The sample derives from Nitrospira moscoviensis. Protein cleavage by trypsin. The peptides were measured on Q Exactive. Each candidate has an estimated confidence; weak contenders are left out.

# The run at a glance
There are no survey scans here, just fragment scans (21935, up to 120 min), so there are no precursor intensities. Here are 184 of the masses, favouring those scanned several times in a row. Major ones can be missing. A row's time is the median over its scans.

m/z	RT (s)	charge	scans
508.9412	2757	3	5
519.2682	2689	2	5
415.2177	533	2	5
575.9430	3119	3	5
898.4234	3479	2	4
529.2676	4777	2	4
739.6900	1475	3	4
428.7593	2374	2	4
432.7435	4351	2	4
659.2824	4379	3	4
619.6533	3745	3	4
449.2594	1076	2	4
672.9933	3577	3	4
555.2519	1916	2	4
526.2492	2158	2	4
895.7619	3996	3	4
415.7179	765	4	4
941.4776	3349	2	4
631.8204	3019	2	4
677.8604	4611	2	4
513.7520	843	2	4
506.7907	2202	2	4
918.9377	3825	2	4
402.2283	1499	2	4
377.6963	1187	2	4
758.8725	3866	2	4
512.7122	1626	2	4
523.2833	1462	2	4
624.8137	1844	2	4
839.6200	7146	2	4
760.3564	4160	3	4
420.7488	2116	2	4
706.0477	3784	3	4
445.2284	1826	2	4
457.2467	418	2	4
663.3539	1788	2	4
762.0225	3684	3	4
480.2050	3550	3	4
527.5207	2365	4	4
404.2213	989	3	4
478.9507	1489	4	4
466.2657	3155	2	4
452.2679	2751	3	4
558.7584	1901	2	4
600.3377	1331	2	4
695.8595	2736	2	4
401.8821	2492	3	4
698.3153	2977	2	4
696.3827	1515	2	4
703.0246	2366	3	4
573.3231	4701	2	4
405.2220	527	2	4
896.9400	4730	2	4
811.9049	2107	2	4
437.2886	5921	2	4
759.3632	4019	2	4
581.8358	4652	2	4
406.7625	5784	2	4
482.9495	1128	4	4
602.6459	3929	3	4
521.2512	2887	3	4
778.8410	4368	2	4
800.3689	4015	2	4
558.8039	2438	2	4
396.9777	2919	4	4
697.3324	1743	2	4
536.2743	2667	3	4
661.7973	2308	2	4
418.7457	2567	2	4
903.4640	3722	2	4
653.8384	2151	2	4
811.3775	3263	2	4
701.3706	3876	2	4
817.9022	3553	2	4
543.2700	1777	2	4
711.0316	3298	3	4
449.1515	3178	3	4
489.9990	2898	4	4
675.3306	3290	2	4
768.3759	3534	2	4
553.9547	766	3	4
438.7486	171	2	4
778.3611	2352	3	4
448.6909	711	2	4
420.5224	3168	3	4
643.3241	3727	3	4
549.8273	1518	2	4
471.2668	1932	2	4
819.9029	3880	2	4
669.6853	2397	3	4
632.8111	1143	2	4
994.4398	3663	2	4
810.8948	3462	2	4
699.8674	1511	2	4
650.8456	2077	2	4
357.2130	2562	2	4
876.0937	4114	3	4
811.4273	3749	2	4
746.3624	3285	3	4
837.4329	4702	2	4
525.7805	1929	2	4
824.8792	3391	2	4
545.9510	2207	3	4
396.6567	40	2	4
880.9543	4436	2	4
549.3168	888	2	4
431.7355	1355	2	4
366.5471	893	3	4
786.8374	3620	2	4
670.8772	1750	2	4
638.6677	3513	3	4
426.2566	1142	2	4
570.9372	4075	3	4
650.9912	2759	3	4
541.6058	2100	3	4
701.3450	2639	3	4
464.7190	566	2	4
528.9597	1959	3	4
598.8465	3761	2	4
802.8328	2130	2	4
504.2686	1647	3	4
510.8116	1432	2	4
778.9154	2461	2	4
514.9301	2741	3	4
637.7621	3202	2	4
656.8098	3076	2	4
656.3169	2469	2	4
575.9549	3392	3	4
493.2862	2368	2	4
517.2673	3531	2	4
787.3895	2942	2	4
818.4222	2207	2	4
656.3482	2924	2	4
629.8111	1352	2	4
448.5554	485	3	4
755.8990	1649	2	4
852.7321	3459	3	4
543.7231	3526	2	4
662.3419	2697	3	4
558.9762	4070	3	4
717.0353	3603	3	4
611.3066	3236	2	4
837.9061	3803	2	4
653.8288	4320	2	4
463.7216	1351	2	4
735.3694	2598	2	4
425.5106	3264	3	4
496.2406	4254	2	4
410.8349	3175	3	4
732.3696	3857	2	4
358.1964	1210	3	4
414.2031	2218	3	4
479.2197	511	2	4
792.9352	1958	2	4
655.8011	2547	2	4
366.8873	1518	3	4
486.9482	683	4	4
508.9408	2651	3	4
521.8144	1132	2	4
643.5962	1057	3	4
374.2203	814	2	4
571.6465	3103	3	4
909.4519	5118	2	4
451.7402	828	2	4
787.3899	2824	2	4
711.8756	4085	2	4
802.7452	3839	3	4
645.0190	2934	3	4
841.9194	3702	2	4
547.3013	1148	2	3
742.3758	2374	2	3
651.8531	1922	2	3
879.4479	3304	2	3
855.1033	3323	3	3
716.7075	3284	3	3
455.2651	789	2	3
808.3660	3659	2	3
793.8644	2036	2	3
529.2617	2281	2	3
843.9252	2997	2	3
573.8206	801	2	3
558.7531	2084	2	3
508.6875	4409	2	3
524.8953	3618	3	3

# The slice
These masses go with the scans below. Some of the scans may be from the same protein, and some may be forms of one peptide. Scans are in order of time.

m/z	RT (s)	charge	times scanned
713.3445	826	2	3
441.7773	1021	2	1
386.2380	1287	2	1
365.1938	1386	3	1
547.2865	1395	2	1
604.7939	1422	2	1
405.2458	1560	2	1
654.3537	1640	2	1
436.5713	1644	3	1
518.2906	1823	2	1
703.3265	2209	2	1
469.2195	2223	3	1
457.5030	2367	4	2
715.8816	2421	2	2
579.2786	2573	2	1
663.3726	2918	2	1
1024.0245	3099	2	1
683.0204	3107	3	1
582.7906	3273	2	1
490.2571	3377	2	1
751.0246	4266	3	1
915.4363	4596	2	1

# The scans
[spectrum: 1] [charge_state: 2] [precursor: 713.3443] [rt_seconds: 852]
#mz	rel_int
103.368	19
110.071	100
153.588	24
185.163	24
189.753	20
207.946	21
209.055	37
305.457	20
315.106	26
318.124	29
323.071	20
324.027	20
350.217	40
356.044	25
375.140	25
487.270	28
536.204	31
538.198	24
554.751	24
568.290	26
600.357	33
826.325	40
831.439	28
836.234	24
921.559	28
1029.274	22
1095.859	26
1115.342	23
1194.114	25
What each peak is:
| m/z | ion |
|---|---|
| 826.325 | y8 |
| 350.217 | b3 +LVH |
| 487.270 | b4 +H |
| 600.357 | b5 +L |
| 568.290 | b10²⁺ |
| 185.163 | a2 |
| 536.204 | internal PHGDE |
| 110.071 | H immonium |
Top hit: LVHHLPHGDEQGS [very likely]

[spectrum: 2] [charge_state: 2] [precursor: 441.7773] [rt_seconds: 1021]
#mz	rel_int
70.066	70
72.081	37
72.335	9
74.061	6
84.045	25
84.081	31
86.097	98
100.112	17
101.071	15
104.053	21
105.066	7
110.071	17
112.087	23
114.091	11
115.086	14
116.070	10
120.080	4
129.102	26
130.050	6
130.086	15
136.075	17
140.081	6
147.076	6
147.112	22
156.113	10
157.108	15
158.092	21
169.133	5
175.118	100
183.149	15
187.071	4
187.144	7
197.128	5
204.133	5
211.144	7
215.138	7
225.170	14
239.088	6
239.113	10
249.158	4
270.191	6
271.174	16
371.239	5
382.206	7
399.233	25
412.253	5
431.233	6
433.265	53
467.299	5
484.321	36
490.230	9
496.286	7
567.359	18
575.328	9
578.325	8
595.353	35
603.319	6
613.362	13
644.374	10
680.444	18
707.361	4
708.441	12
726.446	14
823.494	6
What each peak is:
| m/z | ion |
|---|---|
| 175.118 | y1 +R |
| 484.321 | y4 +PVL |
| 613.362 | y5 +E |
| 726.446 | y6 +I |
| 270.191 | b2 +RI |
| 399.233 | b3 +E |
| 496.286 | b4 +P |
| 595.353 | b5 +V |
| 708.441 | b6 +L |
| 157.108 | y1-H2O |
| 158.092 | y1-NH3 |
| 271.174 | y2-NH3 |
| 467.299 | y4-NH3 |
| 382.206 | b3-NH3 |
| 578.325 | b5-NH3 |
| 371.239 | a3 |
| 567.359 | a5 |
| 680.444 | a6 |
| 433.265 | precursor-NH3²⁺ |
| 169.133 | internal PV-CO |
| 197.128 | internal PV |
| 70.066 | P immonium |
| 72.081 | V immonium |
| 84.045 | E-H2O immonium |
| 86.097 | L/I immonium |
| 112.087 | R-NH3 immonium |
Top hit: RIEPVLR [near certain]

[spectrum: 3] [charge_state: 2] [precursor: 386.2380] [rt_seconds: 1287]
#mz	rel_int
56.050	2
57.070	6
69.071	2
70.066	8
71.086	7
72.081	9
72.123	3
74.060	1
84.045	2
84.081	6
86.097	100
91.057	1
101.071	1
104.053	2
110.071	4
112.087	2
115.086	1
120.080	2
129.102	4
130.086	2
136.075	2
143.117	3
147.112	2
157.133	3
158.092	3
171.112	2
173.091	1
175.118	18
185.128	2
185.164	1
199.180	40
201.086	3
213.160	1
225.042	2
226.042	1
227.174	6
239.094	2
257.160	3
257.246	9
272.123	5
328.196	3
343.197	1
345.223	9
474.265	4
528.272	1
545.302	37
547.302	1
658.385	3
What each peak is:
| m/z | ion |
|---|---|
| 175.118 | y1 +R |
| 345.223 | y3 +AV |
| 474.265 | y4 +E |
| 545.302 | y5 +A |
| 658.385 | y6 +I |
| 227.174 | b2 +LI |
| 158.092 | y1-NH3 |
| 257.160 | y2-NH3 |
| 328.196 | y3-NH3 |
| 528.272 | y5-NH3 |
| 199.180 | a2 |
| 143.117 | internal AV-CO |
| 157.133 | internal IA-CO |
| 171.112 | internal AV |
| 173.091 | internal AE-CO |
| 185.128 | internal IA |
| 201.086 | internal AE |
| 272.123 | internal AEA |
| 72.081 | V immonium |
| 84.045 | E-H2O immonium |
| 86.097 | L/I immonium |
| 112.087 | R-NH3 immonium |
Top hit: LIAEAVR [near certain]

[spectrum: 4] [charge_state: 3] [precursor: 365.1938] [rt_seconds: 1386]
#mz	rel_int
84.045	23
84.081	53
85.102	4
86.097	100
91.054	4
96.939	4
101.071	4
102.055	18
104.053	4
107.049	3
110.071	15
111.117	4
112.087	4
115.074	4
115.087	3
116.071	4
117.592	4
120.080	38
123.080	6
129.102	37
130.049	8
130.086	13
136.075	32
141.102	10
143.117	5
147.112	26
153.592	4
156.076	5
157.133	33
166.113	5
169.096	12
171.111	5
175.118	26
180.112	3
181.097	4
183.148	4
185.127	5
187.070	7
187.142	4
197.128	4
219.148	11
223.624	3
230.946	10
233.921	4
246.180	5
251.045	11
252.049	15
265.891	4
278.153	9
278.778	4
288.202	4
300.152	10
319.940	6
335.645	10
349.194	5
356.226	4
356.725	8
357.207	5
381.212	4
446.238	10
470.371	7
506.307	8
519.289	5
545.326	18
What each peak is:
| m/z | ion |
|---|---|
| 147.112 | y1 +K |
| 278.153 | y2 +M |
| 349.194 | y3 +A |
| 446.238 | y4 +P |
| 223.624 | y4²⁺ |
| 356.226 | b4 |
| 519.289 | b5 +Y |
| 129.102 | y1-H2O |
| 130.086 | y1-NH3 |
| 169.096 | b2-NH3 |
| 141.102 | b3-H2O²⁺ |
| 84.045 | E-H2O immonium |
| 84.081 | K-NH3 immonium |
| 86.097 | L/I immonium |
| 102.055 | E immonium |
| 104.053 | M immonium |
| 136.075 | Y immonium |
Top hit: KGLGYEPAMK [near certain]

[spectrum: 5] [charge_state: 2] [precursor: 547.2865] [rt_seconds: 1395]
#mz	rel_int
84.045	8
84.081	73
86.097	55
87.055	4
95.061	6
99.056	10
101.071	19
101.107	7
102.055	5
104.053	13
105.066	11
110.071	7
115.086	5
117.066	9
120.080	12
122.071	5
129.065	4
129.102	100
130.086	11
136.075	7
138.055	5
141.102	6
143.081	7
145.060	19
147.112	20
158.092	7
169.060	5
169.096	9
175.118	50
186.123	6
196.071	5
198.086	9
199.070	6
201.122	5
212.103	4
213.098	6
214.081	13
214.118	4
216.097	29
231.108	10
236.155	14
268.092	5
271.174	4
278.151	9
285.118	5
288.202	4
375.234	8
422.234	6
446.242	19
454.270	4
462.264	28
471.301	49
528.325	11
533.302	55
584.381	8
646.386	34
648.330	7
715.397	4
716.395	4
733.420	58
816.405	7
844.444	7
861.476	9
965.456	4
What each peak is:
| m/z | ion |
|---|---|
| 175.118 | y1 +R |
| 288.202 | y2 +I |
| 375.234 | y3 +S |
| 462.264 | y4 +S |
| 533.302 | y5 +A |
| 646.386 | y6 +L |
| 733.420 | y7 +S |
| 861.476 | y8 +Q |
| 145.060 | b2 +GS |
| 158.092 | y1-NH3 |
| 271.174 | y2-NH3 |
| 716.395 | y7-NH3 |
| 844.444 | y8-NH3 |
| 422.234 | y8-H2O²⁺ |
| 214.081 | b3-H2O |
| 117.066 | a2 |
| 84.045 | Q-NH3 immonium |
| 86.097 | L/I immonium |
| 101.071 | Q immonium |
Top hit: GSSQSLASSIR at M+1 [very likely]

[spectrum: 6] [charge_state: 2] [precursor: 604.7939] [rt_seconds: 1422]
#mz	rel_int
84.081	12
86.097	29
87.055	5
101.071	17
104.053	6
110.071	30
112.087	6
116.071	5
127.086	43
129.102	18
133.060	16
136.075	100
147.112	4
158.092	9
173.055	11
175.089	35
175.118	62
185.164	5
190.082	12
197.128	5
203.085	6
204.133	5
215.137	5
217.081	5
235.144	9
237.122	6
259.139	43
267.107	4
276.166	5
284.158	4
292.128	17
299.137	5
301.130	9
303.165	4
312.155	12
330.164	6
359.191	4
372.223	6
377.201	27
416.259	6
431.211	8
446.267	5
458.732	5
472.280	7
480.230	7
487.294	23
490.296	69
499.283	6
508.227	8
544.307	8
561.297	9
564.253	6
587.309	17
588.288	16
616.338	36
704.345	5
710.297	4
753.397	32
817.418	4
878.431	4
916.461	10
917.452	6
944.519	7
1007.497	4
What each peak is:
| m/z | ion |
|---|---|
| 175.118 | y1 +R |
| 416.259 | y4 +GAL |
| 487.294 | y5 +A |
| 616.338 | y6 +E |
| 753.397 | y7 +H |
| 377.201 | y7²⁺ |
| 916.461 | y8 +Y |
| 458.732 | y8²⁺ |
| 292.128 | b3 +GAY |
| 158.092 | y1-NH3 |
| 101.071 | a2 |
| 267.107 | internal HE |
| 301.130 | internal YH |
| 86.097 | L/I immonium |
| 110.071 | H immonium |
| 112.087 | R-NH3 immonium |
| 136.075 | Y immonium |
Top hit: GAYYHEAGALR at M+1 [near certain]

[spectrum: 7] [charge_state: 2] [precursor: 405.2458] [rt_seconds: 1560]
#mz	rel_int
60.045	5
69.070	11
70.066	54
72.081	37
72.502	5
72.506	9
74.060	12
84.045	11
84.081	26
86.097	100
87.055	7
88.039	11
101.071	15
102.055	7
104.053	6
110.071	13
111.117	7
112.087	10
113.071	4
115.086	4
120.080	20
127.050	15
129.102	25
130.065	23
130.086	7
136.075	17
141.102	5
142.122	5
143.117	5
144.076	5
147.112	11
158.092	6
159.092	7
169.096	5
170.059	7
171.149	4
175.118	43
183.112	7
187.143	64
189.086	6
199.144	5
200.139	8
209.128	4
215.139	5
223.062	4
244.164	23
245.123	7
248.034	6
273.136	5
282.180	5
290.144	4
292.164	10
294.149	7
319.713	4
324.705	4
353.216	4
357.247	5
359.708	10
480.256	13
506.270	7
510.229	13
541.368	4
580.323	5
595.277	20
What each peak is: no assignments
Top hit: unknown

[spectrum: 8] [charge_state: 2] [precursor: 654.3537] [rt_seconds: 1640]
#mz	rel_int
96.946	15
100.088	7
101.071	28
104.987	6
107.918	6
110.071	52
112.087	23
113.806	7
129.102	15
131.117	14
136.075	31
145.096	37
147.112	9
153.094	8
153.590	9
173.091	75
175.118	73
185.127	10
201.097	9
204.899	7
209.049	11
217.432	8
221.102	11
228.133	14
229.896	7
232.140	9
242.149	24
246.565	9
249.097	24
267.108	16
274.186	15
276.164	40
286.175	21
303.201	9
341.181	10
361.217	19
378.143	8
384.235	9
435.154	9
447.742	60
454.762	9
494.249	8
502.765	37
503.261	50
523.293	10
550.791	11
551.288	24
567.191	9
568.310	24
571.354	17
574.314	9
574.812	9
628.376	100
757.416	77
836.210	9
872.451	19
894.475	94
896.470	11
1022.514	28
What each peak is:
| m/z | ion |
|---|---|
| 175.118 | y1 +R |
| 274.186 | y2 +V |
| 361.217 | y3 +S |
| 571.354 | y5 +PI |
| 628.376 | y6 +G |
| 757.416 | y7 +E |
| 894.475 | y8 +H |
| 447.742 | y8²⁺ |
| 568.310 | y10²⁺ +LQ |
| 173.091 | b2 +TA |
| 286.175 | b3 +L |
| 551.288 | b5 +QH |
| 502.765 | y9-H2O²⁺ |
| 503.261 | y9-NH3²⁺ |
| 145.096 | a2 |
| 523.293 | a5 |
| 185.127 | internal AL |
| 242.149 | internal LQ |
| 249.097 | internal HE-H2O |
| 267.108 | internal HE |
| 101.071 | Q immonium |
| 110.071 | H immonium |
| 112.087 | R-NH3 immonium |
Top hit: TALQHEGPISVR [near certain]

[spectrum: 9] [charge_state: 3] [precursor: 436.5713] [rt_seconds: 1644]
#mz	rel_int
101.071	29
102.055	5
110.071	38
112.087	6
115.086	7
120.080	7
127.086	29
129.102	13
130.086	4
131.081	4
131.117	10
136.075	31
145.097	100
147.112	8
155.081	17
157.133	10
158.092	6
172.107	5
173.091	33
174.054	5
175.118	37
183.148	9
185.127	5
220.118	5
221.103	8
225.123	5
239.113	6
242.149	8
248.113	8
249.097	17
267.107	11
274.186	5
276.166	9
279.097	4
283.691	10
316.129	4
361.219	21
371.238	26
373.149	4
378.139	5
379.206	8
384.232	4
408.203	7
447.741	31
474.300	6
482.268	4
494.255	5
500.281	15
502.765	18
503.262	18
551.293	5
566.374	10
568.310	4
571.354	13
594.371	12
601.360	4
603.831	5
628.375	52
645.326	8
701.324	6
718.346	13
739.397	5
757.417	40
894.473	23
Same neutral mass as scan 8, in a different charge state and at about the same time. The peaks in common include that scan's y2, y3, y5, y6, y7, y8, y8²⁺ and y10²⁺.
What each peak is:
| m/z | ion |
|---|---|
| 175.118 | y1 +R |
| 274.186 | y2 +V |
| 361.219 | y3 +S |
| 474.300 | y4 +I |
| 571.354 | y5 +P |
| 628.375 | y6 +G |
| 757.417 | y7 +E |
| 894.473 | y8 +H |
| 447.741 | y8²⁺ |
| 568.310 | y10²⁺ +LQ |
| 603.831 | y11²⁺ +A |
| 173.091 | b2 +TA |
| 551.293 | b5 +LQH |
| 158.092 | y1-NH3 |
| 172.107 | y3-H2O²⁺ |
| 502.765 | y9-H2O²⁺ |
| 503.262 | y9-NH3²⁺ |
| 155.081 | b2-H2O |
| 145.097 | a2 |
| 157.133 | internal AL-CO |
| 185.127 | internal AL |
| 239.113 | internal HE-CO |
| 242.149 | internal LQ |
| 249.097 | internal HE-H2O |
| 267.107 | internal HE |
| 379.206 | internal LQH |
| 101.071 | Q immonium |
| 102.055 | E immonium |
| 110.071 | H immonium |
| 112.087 | R-NH3 immonium |
Top hit: TALQHEGPISVR [near certain]

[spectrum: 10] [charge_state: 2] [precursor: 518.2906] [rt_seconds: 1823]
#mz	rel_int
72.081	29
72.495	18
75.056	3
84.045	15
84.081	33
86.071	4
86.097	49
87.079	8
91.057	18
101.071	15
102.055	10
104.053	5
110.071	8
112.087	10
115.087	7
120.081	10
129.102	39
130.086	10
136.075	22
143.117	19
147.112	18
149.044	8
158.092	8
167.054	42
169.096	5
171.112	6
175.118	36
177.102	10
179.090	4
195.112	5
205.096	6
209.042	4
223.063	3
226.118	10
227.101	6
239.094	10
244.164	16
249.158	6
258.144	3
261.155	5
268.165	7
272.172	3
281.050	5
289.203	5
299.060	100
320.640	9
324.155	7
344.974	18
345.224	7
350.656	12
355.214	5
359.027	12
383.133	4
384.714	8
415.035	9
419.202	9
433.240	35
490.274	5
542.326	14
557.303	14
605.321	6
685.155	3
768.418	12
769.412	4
What each peak is:
| m/z | ion |
|---|---|
| 147.112 | y1 +K |
| 261.155 | y2 +N |
| 542.326 | y5 +PLA |
| 768.418 | y7 +PE |
| 384.714 | y7²⁺ |
| 433.240 | y8²⁺ +P |
| 171.112 | b2 +GI |
| 268.165 | b3 +P |
| 129.102 | y1-H2O |
| 130.086 | y1-NH3 |
| 143.117 | a2 |
| 324.155 | internal PPE |
| 605.321 | internal PPEPLA |
| 84.045 | E-H2O immonium |
| 84.081 | K-NH3 immonium |
| 86.097 | L/I immonium |
| 102.055 | E immonium |
Top hit: GIPPEPLANK [very likely]

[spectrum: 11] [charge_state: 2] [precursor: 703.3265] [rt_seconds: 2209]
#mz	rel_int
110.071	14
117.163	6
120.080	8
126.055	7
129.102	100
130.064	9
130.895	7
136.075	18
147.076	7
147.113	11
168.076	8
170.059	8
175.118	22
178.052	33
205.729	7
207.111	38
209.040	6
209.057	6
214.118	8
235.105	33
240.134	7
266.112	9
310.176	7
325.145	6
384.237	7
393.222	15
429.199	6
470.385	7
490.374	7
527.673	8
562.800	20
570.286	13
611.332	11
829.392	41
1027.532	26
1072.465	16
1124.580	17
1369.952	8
What each peak is:
| m/z | ion |
|---|---|
| 175.118 | y1 +R |
| 393.222 | y3 +FA |
| 829.392 | y7 |
| 1072.465 | y9 +NE |
| 235.105 | b2 +SF |
| 207.111 | a2 |
| 110.071 | H immonium |
| 120.080 | F immonium |
Top hit: SFVNEPHSDFAR [very likely]

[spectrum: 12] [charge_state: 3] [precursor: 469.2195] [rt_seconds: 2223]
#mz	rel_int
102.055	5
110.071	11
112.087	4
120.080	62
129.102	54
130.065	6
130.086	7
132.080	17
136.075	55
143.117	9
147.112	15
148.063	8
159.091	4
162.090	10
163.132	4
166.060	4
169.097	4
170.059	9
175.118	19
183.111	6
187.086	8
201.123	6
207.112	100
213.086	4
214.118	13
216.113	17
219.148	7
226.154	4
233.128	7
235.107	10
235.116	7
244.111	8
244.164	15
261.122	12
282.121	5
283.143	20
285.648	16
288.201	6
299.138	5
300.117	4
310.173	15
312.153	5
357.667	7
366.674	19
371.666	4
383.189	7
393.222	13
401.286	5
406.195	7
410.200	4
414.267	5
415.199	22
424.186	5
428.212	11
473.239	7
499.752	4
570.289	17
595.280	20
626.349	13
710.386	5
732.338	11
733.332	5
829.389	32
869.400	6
Same neutral mass as scan 11, in a different charge state and at about the same time. Recurring here: that scan's b2, y1, y3 and y7.
What each peak is:
| m/z | ion |
|---|---|
| 175.118 | y1 +R |
| 393.222 | y3 +FA |
| 595.280 | y5 +SD |
| 732.338 | y6 +H |
| 366.674 | y6²⁺ |
| 829.389 | y7 +P |
| 415.199 | y7²⁺ |
| 235.107 | b2 +SF |
| 357.667 | y6-H2O²⁺ |
| 207.112 | a2 |
| 102.055 | E immonium |
| 110.071 | H immonium |
| 112.087 | R-NH3 immonium |
| 120.080 | F immonium |
Top hit: SFVNEPHSDFAR [near certain]

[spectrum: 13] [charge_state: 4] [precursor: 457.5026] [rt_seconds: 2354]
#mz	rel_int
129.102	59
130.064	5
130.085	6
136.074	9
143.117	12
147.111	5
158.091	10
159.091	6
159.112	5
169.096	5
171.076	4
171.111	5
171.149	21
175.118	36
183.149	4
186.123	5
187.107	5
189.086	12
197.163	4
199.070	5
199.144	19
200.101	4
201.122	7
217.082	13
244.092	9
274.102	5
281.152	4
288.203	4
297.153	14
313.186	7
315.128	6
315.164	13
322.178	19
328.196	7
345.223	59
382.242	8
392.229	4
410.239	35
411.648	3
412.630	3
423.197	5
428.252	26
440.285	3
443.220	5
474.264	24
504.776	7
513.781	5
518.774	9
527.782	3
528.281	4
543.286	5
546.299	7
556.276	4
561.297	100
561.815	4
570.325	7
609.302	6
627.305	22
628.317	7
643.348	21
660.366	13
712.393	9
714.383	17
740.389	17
What each peak is:
| m/z | ion |
|---|---|
| 175.118 | y1 +R |
| 288.203 | y2 +I |
| 345.223 | y3 +G |
| 474.264 | y4 +E |
| 561.297 | y5 +S |
| 281.152 | y5²⁺ |
| 660.366 | y6 +V |
| 315.164 | b3 +EGK |
| 428.252 | b4 +I |
| 527.782 | b11²⁺ |
| 158.091 | y1-NH3 |
| 328.196 | y3-NH3 |
| 543.286 | y5-H2O |
| 297.153 | b3-H2O |
| 410.239 | b4-H2O |
| 518.774 | b11-H2O²⁺ |
| 143.117 | internal GI-CO |
| 159.112 | internal VS-CO |
| 169.096 | internal VS-H2O |
| 171.111 | internal GI |
| 186.123 | internal GK |
| 187.107 | internal VS |
| 189.086 | internal SE-CO |
| 199.070 | internal SE-H2O |
| 200.101 | internal GAA |
| 217.082 | internal SE |
| 244.092 | internal DGA |
| 274.102 | internal SEG |
| 313.186 | internal PSK |
| 315.128 | internal DGAA |
| 528.281 | b11²⁺ M+1 |
Top hit: EGKIPSKDGAALVSEGIR [near certain]

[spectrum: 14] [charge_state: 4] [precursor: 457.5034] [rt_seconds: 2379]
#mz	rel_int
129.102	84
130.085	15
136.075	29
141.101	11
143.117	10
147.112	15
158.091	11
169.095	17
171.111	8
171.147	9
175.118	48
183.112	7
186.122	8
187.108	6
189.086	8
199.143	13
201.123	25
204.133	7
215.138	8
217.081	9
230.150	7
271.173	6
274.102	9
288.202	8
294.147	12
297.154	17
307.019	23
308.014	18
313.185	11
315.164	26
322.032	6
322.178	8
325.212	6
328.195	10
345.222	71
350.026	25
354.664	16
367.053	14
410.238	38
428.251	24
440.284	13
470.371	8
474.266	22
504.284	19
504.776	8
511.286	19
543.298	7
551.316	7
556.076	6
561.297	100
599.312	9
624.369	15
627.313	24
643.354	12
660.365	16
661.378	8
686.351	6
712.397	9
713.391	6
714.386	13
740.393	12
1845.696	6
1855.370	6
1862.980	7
The same precursor as scan 13 and at about the same time. Shared peaks include that scan's b3, b4, y1, y2, y3, y4, y5 and y6.
What each peak is:
| m/z | ion |
|---|---|
| 175.118 | y1 +R |
| 288.202 | y2 +I |
| 345.222 | y3 +G |
| 474.266 | y4 +E |
| 561.297 | y5 +S |
| 660.365 | y6 +V |
| 315.164 | b3 +EGK |
| 428.251 | b4 +I |
| 158.091 | y1-NH3 |
| 271.173 | y2-NH3 |
| 328.195 | y3-NH3 |
| 297.154 | b3-H2O |
| 410.238 | b4-H2O |
| 143.117 | internal GI-CO |
| 169.095 | internal VS-H2O |
| 171.111 | internal GI |
| 186.122 | internal GK |
| 187.108 | internal VS |
| 189.086 | internal SE-CO |
| 217.081 | internal SE |
| 274.102 | internal SEG |
| 313.185 | internal PSK |
Top hit: EGKIPSKDGAALVSEGIR [very likely]

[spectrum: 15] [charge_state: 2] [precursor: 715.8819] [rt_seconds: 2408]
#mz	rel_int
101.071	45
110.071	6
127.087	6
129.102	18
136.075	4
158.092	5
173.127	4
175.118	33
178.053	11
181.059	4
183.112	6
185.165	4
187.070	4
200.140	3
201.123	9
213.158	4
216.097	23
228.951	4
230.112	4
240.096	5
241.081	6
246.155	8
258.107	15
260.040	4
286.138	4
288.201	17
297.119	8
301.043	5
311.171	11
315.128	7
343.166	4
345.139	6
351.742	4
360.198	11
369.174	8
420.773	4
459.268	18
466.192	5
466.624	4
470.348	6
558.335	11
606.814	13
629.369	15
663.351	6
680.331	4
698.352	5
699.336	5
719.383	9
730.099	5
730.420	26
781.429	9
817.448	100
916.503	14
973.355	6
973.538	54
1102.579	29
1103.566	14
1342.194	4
What each peak is:
| m/z | ion |
|---|---|
| 175.118 | y1 +R |
| 246.155 | y2 +A |
| 360.198 | y3 +N |
| 459.268 | y4 +V |
| 558.335 | y5 +V |
| 629.369 | y6 +A |
| 730.420 | y7 +T |
| 817.448 | y8 +S |
| 973.538 | y10 +GV |
| 1102.579 | y11 +E |
| 201.123 | b2 +LS |
| 158.092 | y1-NH3 |
| 343.166 | y3-NH3 |
| 606.814 | y12-H2O²⁺ |
| 183.112 | b2-H2O |
| 311.171 | b3-H2O |
| 173.127 | a2 |
| 187.070 | internal EG |
| 216.097 | internal SQ |
| 230.112 | internal QE-CO |
| 240.096 | internal QE-H2O |
| 258.107 | internal QE |
| 286.138 | internal EGV |
| 297.119 | internal QEG-H2O |
| 315.128 | internal QEG |
| 345.139 | internal SQE |
| 101.071 | Q immonium |
Top hit: LSQEGVSTAVVNAR [near certain]

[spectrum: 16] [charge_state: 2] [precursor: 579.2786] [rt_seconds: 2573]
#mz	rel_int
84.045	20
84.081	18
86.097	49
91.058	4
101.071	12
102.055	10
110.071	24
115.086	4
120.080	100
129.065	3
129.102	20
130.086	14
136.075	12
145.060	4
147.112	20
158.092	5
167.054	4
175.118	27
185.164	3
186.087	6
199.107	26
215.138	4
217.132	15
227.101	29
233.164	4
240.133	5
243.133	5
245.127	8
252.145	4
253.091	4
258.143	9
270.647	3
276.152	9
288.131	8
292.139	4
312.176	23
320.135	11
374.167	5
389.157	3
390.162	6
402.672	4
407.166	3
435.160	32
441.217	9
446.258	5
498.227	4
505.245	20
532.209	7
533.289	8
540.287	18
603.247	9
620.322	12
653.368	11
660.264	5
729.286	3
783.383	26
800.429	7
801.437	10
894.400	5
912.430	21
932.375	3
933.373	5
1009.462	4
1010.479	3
What each peak is:
| m/z | ion |
|---|---|
| 147.112 | y1 +K |
| 276.152 | y2 +E |
| 446.258 | y4 +GL |
| 533.289 | y5 +S |
| 620.322 | y6 +S |
| 783.383 | y7 +Y |
| 912.430 | y8 +E |
| 505.245 | y9²⁺ +P |
| 245.127 | b2 +FP |
| 374.167 | b3 +E |
| 129.102 | y1-H2O |
| 130.086 | y1-NH3 |
| 258.143 | y2-H2O |
| 217.132 | a2 |
| 145.060 | internal SG |
| 199.107 | internal PE-CO |
| 215.138 | internal LE-CO |
| 227.101 | internal PE |
| 243.133 | internal LE |
| 390.162 | internal PEY |
| 84.045 | E-H2O immonium |
| 84.081 | K-NH3 immonium |
| 86.097 | L/I immonium |
| 102.055 | E immonium |
| 120.080 | F immonium |
| 136.075 | Y immonium |
Top hit: FPEYSSGLEK at M+1 [near certain]

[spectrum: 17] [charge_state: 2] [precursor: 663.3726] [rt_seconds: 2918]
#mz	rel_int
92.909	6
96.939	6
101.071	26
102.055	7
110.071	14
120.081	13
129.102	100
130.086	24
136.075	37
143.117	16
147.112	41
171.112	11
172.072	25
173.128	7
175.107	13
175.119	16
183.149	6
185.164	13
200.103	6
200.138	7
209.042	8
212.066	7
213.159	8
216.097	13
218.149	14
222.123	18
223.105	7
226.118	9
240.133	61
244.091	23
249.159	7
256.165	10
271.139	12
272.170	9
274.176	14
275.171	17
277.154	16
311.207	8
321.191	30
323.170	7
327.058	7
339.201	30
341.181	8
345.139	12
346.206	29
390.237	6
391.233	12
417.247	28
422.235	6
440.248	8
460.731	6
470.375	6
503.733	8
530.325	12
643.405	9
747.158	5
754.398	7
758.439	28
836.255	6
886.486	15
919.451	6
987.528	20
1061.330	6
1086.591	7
What each peak is:
| m/z | ion |
|---|---|
| 147.112 | y1 +K |
| 218.149 | y2 +A |
| 275.171 | y3 +G |
| 346.206 | y4 +A |
| 417.247 | y5 +A |
| 530.325 | y6 +L |
| 643.405 | y7 +L |
| 758.439 | y8 +D |
| 886.486 | y9 +Q |
| 987.528 | y10 +T |
| 1086.591 | y11 +V |
| 240.133 | b2 +[-17.0265]-QK |
| 339.201 | b3 +V |
| 440.248 | b4 +T |
| 129.102 | y1-H2O |
| 130.086 | y1-NH3 |
| 200.138 | y2-H2O |
| 222.123 | b2-H2O |
| 223.105 | b2-NH3 |
| 321.191 | b3-H2O |
| 422.235 | b4-H2O |
| 311.207 | a3 |
| 200.103 | internal AAG |
| 216.097 | internal QD-CO |
| 244.091 | internal QD |
| 256.165 | internal LAA |
| 271.139 | internal AAGA |
| 345.139 | internal TQD |
| 101.071 | Q immonium |
Top hit: [-17.0265]-QKVTQDLLAAGAK [near certain]

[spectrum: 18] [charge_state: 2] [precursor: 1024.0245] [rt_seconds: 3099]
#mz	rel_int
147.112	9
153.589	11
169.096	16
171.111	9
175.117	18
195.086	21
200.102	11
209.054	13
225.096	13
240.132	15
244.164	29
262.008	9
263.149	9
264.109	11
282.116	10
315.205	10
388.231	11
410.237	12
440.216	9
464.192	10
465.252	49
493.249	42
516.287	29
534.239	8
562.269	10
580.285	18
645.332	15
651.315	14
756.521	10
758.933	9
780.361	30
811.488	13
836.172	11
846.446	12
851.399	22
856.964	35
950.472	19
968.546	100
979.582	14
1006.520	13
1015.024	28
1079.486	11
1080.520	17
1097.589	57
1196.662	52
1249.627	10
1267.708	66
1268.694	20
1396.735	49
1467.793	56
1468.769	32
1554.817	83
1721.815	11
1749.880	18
What each peak is:
| m/z | ion |
|---|---|
| 175.117 | y1 +R |
| 388.231 | y3 +VN |
| 516.287 | y4 +Q |
| 645.332 | y5 +E |
| 968.546 | y8 +PLI |
| 1097.589 | y9 +E |
| 1196.662 | y10 +V |
| 1267.708 | y11 +A |
| 1396.735 | y12 +E |
| 1467.793 | y13 +A |
| 1554.817 | y14 +S |
| 846.446 | y15²⁺ +H |
| 171.111 | b2 +VA |
| 493.249 | b5 +QGH |
| 580.285 | b6 +S |
| 651.315 | b7 +A |
| 780.361 | b8 +E |
| 851.399 | b9 +A |
| 950.472 | b10 +V |
| 562.269 | b6-H2O |
| 465.252 | a5 |
| 1015.024 | precursor-H2O²⁺ |
| 195.086 | internal GH |
| 200.102 | internal AQ |
| 225.096 | internal HS |
| 264.109 | internal GHS-H2O |
| 282.116 | internal GHS |
Top hit: VAQGHSAEAVEPLIEQVNR [near certain]

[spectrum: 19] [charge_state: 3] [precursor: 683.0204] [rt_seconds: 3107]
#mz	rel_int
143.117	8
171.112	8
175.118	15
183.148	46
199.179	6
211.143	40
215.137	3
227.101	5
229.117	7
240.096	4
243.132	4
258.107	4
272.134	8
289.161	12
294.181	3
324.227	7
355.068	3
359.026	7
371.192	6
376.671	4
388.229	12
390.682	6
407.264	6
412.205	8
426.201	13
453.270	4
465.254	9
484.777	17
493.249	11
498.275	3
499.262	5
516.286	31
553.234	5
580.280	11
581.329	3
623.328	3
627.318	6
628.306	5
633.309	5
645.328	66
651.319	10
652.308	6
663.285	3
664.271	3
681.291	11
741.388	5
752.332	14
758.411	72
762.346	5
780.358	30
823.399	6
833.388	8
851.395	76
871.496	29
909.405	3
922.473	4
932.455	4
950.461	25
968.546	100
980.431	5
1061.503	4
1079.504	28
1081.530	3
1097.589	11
Same neutral mass as scan 18, at another charge and at about the same time. Recurring here: that scan's b9, b10, y1, y3, y4, y5, y8 and y9.
What each peak is:
| m/z | ion |
|---|---|
| 175.118 | y1 +R |
| 289.161 | y2 +N |
| 388.229 | y3 +V |
| 516.286 | y4 +Q |
| 645.328 | y5 +E |
| 758.411 | y6 +I |
| 871.496 | y7 +L |
| 968.546 | y8 +P |
| 484.777 | y8²⁺ |
| 1097.589 | y9 +E |
| 171.112 | b2 +VA |
| 493.249 | b5 +QGH |
| 580.280 | b6 +S |
| 651.319 | b7 +A |
| 780.358 | b8 +E |
| 390.682 | b8²⁺ |
| 851.395 | b9 +A |
| 426.201 | b9²⁺ |
| 950.461 | b10 +V |
| 1079.504 | b11 +E |
| 272.134 | y2-NH3 |
| 498.275 | y4-H2O |
| 499.262 | y4-NH3 |
| 627.318 | y5-H2O |
| 628.306 | y5-NH3 |
| 741.388 | y6-NH3 |
| 371.192 | y6-NH3²⁺ |
| 633.309 | b7-H2O |
| 762.346 | b8-H2O |
| 833.388 | b9-H2O |
| 932.455 | b10-H2O |
| 1061.503 | b11-H2O |
| 143.117 | a2 |
| 465.254 | a5 |
| 823.399 | a9 |
| 922.473 | a10 |
| 183.148 | internal PL-CO |
| 211.143 | internal PL |
| 215.137 | internal IE-CO |
| 227.101 | internal EP |
| 229.117 | internal VE |
| 240.096 | internal EQ-H2O |
| 243.132 | internal IE |
| 258.107 | internal EQ |
| 324.227 | internal PLI |
| 453.270 | internal EPLI |
| 581.329 | internal PLIEQ |
Top hit: VAQGHSAEAVEPLIEQVNR [near certain]

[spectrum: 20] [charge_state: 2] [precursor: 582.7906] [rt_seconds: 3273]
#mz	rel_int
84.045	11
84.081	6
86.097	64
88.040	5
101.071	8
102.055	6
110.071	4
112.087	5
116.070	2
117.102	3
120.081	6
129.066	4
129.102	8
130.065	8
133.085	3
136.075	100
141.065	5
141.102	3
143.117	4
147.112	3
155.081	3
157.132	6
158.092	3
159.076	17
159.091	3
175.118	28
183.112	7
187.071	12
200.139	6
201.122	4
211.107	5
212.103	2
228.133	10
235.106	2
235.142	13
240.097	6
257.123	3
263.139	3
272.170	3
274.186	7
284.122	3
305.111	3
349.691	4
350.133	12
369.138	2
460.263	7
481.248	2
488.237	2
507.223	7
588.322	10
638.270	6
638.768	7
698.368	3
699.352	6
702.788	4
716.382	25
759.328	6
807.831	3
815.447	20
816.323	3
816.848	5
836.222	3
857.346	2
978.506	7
What each peak is: no assignments
Top hit: unknown

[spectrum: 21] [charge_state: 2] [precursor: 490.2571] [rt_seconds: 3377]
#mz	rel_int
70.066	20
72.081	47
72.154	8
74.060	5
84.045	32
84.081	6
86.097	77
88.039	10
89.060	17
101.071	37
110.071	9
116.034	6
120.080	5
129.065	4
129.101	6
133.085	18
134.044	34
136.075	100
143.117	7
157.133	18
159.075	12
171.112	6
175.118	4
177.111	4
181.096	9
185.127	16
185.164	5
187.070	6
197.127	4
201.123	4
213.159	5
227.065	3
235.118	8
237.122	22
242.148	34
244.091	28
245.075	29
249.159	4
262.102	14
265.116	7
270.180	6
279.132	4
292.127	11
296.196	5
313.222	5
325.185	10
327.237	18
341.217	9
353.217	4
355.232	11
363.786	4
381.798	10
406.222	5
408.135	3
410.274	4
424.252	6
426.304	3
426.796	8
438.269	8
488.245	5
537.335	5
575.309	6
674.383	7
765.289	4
What each peak is:
| m/z | ion |
|---|---|
| 134.044 | y1 +D |
| 262.102 | y2 +Q |
| 185.127 | b2 +LA |
| 242.148 | b3 +G |
| 355.232 | b4 +L |
| 116.034 | y1-H2O |
| 244.091 | y2-H2O |
| 245.075 | y2-NH3 |
| 408.135 | y3-NH3 |
| 537.335 | b6-H2O |
| 157.133 | a2 |
| 327.237 | a4 |
| 129.065 | internal AG |
| 143.117 | internal GL-CO |
| 171.112 | internal GL |
| 185.164 | internal LV-CO |
| 201.123 | internal VT |
| 213.159 | internal LV |
| 237.122 | internal TY-CO |
| 265.116 | internal TY |
| 270.180 | internal GLV |
| 292.127 | internal YQ |
| 341.217 | internal AGLV |
| 72.081 | V immonium |
| 74.060 | T immonium |
| 84.045 | Q-NH3 immonium |
| 86.097 | L/I immonium |
| 88.039 | D immonium |
| 101.071 | Q immonium |
| 136.075 | Y immonium |
Top hit: LAGLVTYQD [near certain]

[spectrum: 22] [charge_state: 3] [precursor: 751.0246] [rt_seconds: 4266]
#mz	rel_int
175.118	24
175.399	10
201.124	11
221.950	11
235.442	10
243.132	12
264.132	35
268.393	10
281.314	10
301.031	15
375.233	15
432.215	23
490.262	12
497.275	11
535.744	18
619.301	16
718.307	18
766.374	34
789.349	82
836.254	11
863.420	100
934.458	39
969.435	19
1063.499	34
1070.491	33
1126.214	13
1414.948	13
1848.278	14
What each peak is: no assignments
Top hit: no confident match

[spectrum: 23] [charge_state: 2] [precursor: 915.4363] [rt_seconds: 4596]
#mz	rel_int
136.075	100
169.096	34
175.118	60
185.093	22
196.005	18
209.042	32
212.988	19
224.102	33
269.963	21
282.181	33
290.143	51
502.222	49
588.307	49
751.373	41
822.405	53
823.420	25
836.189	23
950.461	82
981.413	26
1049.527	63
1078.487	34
What each peak is:
| m/z | ion |
|---|---|
| 175.118 | y1 +R |
| 588.307 | y5 |
| 751.373 | y6 +Y |
| 822.405 | y7 +A |
| 950.461 | y8 +Q |
| 1049.527 | y9 +V |
| 1078.487 | b10 |
| 136.075 | Y immonium |
Top hit: GTTYDELVQAYGEQVR at M+1 [very likely]

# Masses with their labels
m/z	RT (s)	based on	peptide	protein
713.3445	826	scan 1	LVHHLPHGDEQGS	dxs
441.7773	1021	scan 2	RIEPVLR	DUF5667 domain-containing protein (A0A0K2G948)
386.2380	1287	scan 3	LIAEAVR	metH
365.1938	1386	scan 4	KGLGYEPAMK	dxs
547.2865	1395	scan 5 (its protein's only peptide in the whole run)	GSSQSLASSIR at M+1	Response regulatory domain-containing protein (A0A0K2GHJ5) (rests on one peptide)
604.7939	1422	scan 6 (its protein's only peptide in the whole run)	GAYYHEAGALR at M+1	zwf2 (rests on one peptide)
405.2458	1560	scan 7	unassigned	-
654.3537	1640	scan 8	TALQHEGPISVR	dxs
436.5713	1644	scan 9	TALQHEGPISVR	dxs
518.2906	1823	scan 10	GIPPEPLANK	DUF5667 domain-containing protein (A0A0K2G948)
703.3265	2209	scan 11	SFVNEPHSDFAR	putA
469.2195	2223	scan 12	SFVNEPHSDFAR	putA
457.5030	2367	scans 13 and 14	EGKIPSKDGAALVSEGIR	DUF5667 domain-containing protein (A0A0K2G948)
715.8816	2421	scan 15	LSQEGVSTAVVNAR	dxs
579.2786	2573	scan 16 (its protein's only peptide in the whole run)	FPEYSSGLEK at M+1	Coenzyme Q-binding protein COQ10 START domain-containing protein (A0A0K2GHU2) (rests on one peptide)
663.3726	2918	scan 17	[-17.0265]-QKVTQDLLAAGAK	DUF5667 domain-containing protein (A0A0K2G948)
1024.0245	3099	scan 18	VAQGHSAEAVEPLIEQVNR	DUF5667 domain-containing protein (A0A0K2G948)
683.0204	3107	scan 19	VAQGHSAEAVEPLIEQVNR	DUF5667 domain-containing protein (A0A0K2G948)
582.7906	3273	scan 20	unassigned	-
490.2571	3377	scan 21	LAGLVTYQD	nrtB
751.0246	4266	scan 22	unassigned	-
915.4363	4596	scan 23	GTTYDELVQAYGEQVR at M+1	metH

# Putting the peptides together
- Scans 1, 4, 8, 9 and 15: 4 peptides of 1-deoxy-D-xylulose-5-phosphate synthase (dxs, A0A0K2G973). These scans cover residues 281-290, 459-470, 521-534 and 636-648 of its 648 residues.
- Scans 2, 10, 13, 14, 17, 18 and 19: 5 peptides of DUF5667 domain-containing protein (NITMOv2_1023, A0A0K2G948). These scans cover residues 42-60, 65-74, 87-93, 151-163 and 170-187 of its 298 residues.
- Scans 3 and 23: 2 peptides of Methionine synthase (metH, A0A0K2GCU2). These scans cover residues 154-169 and 324-330 of its 1232 residues.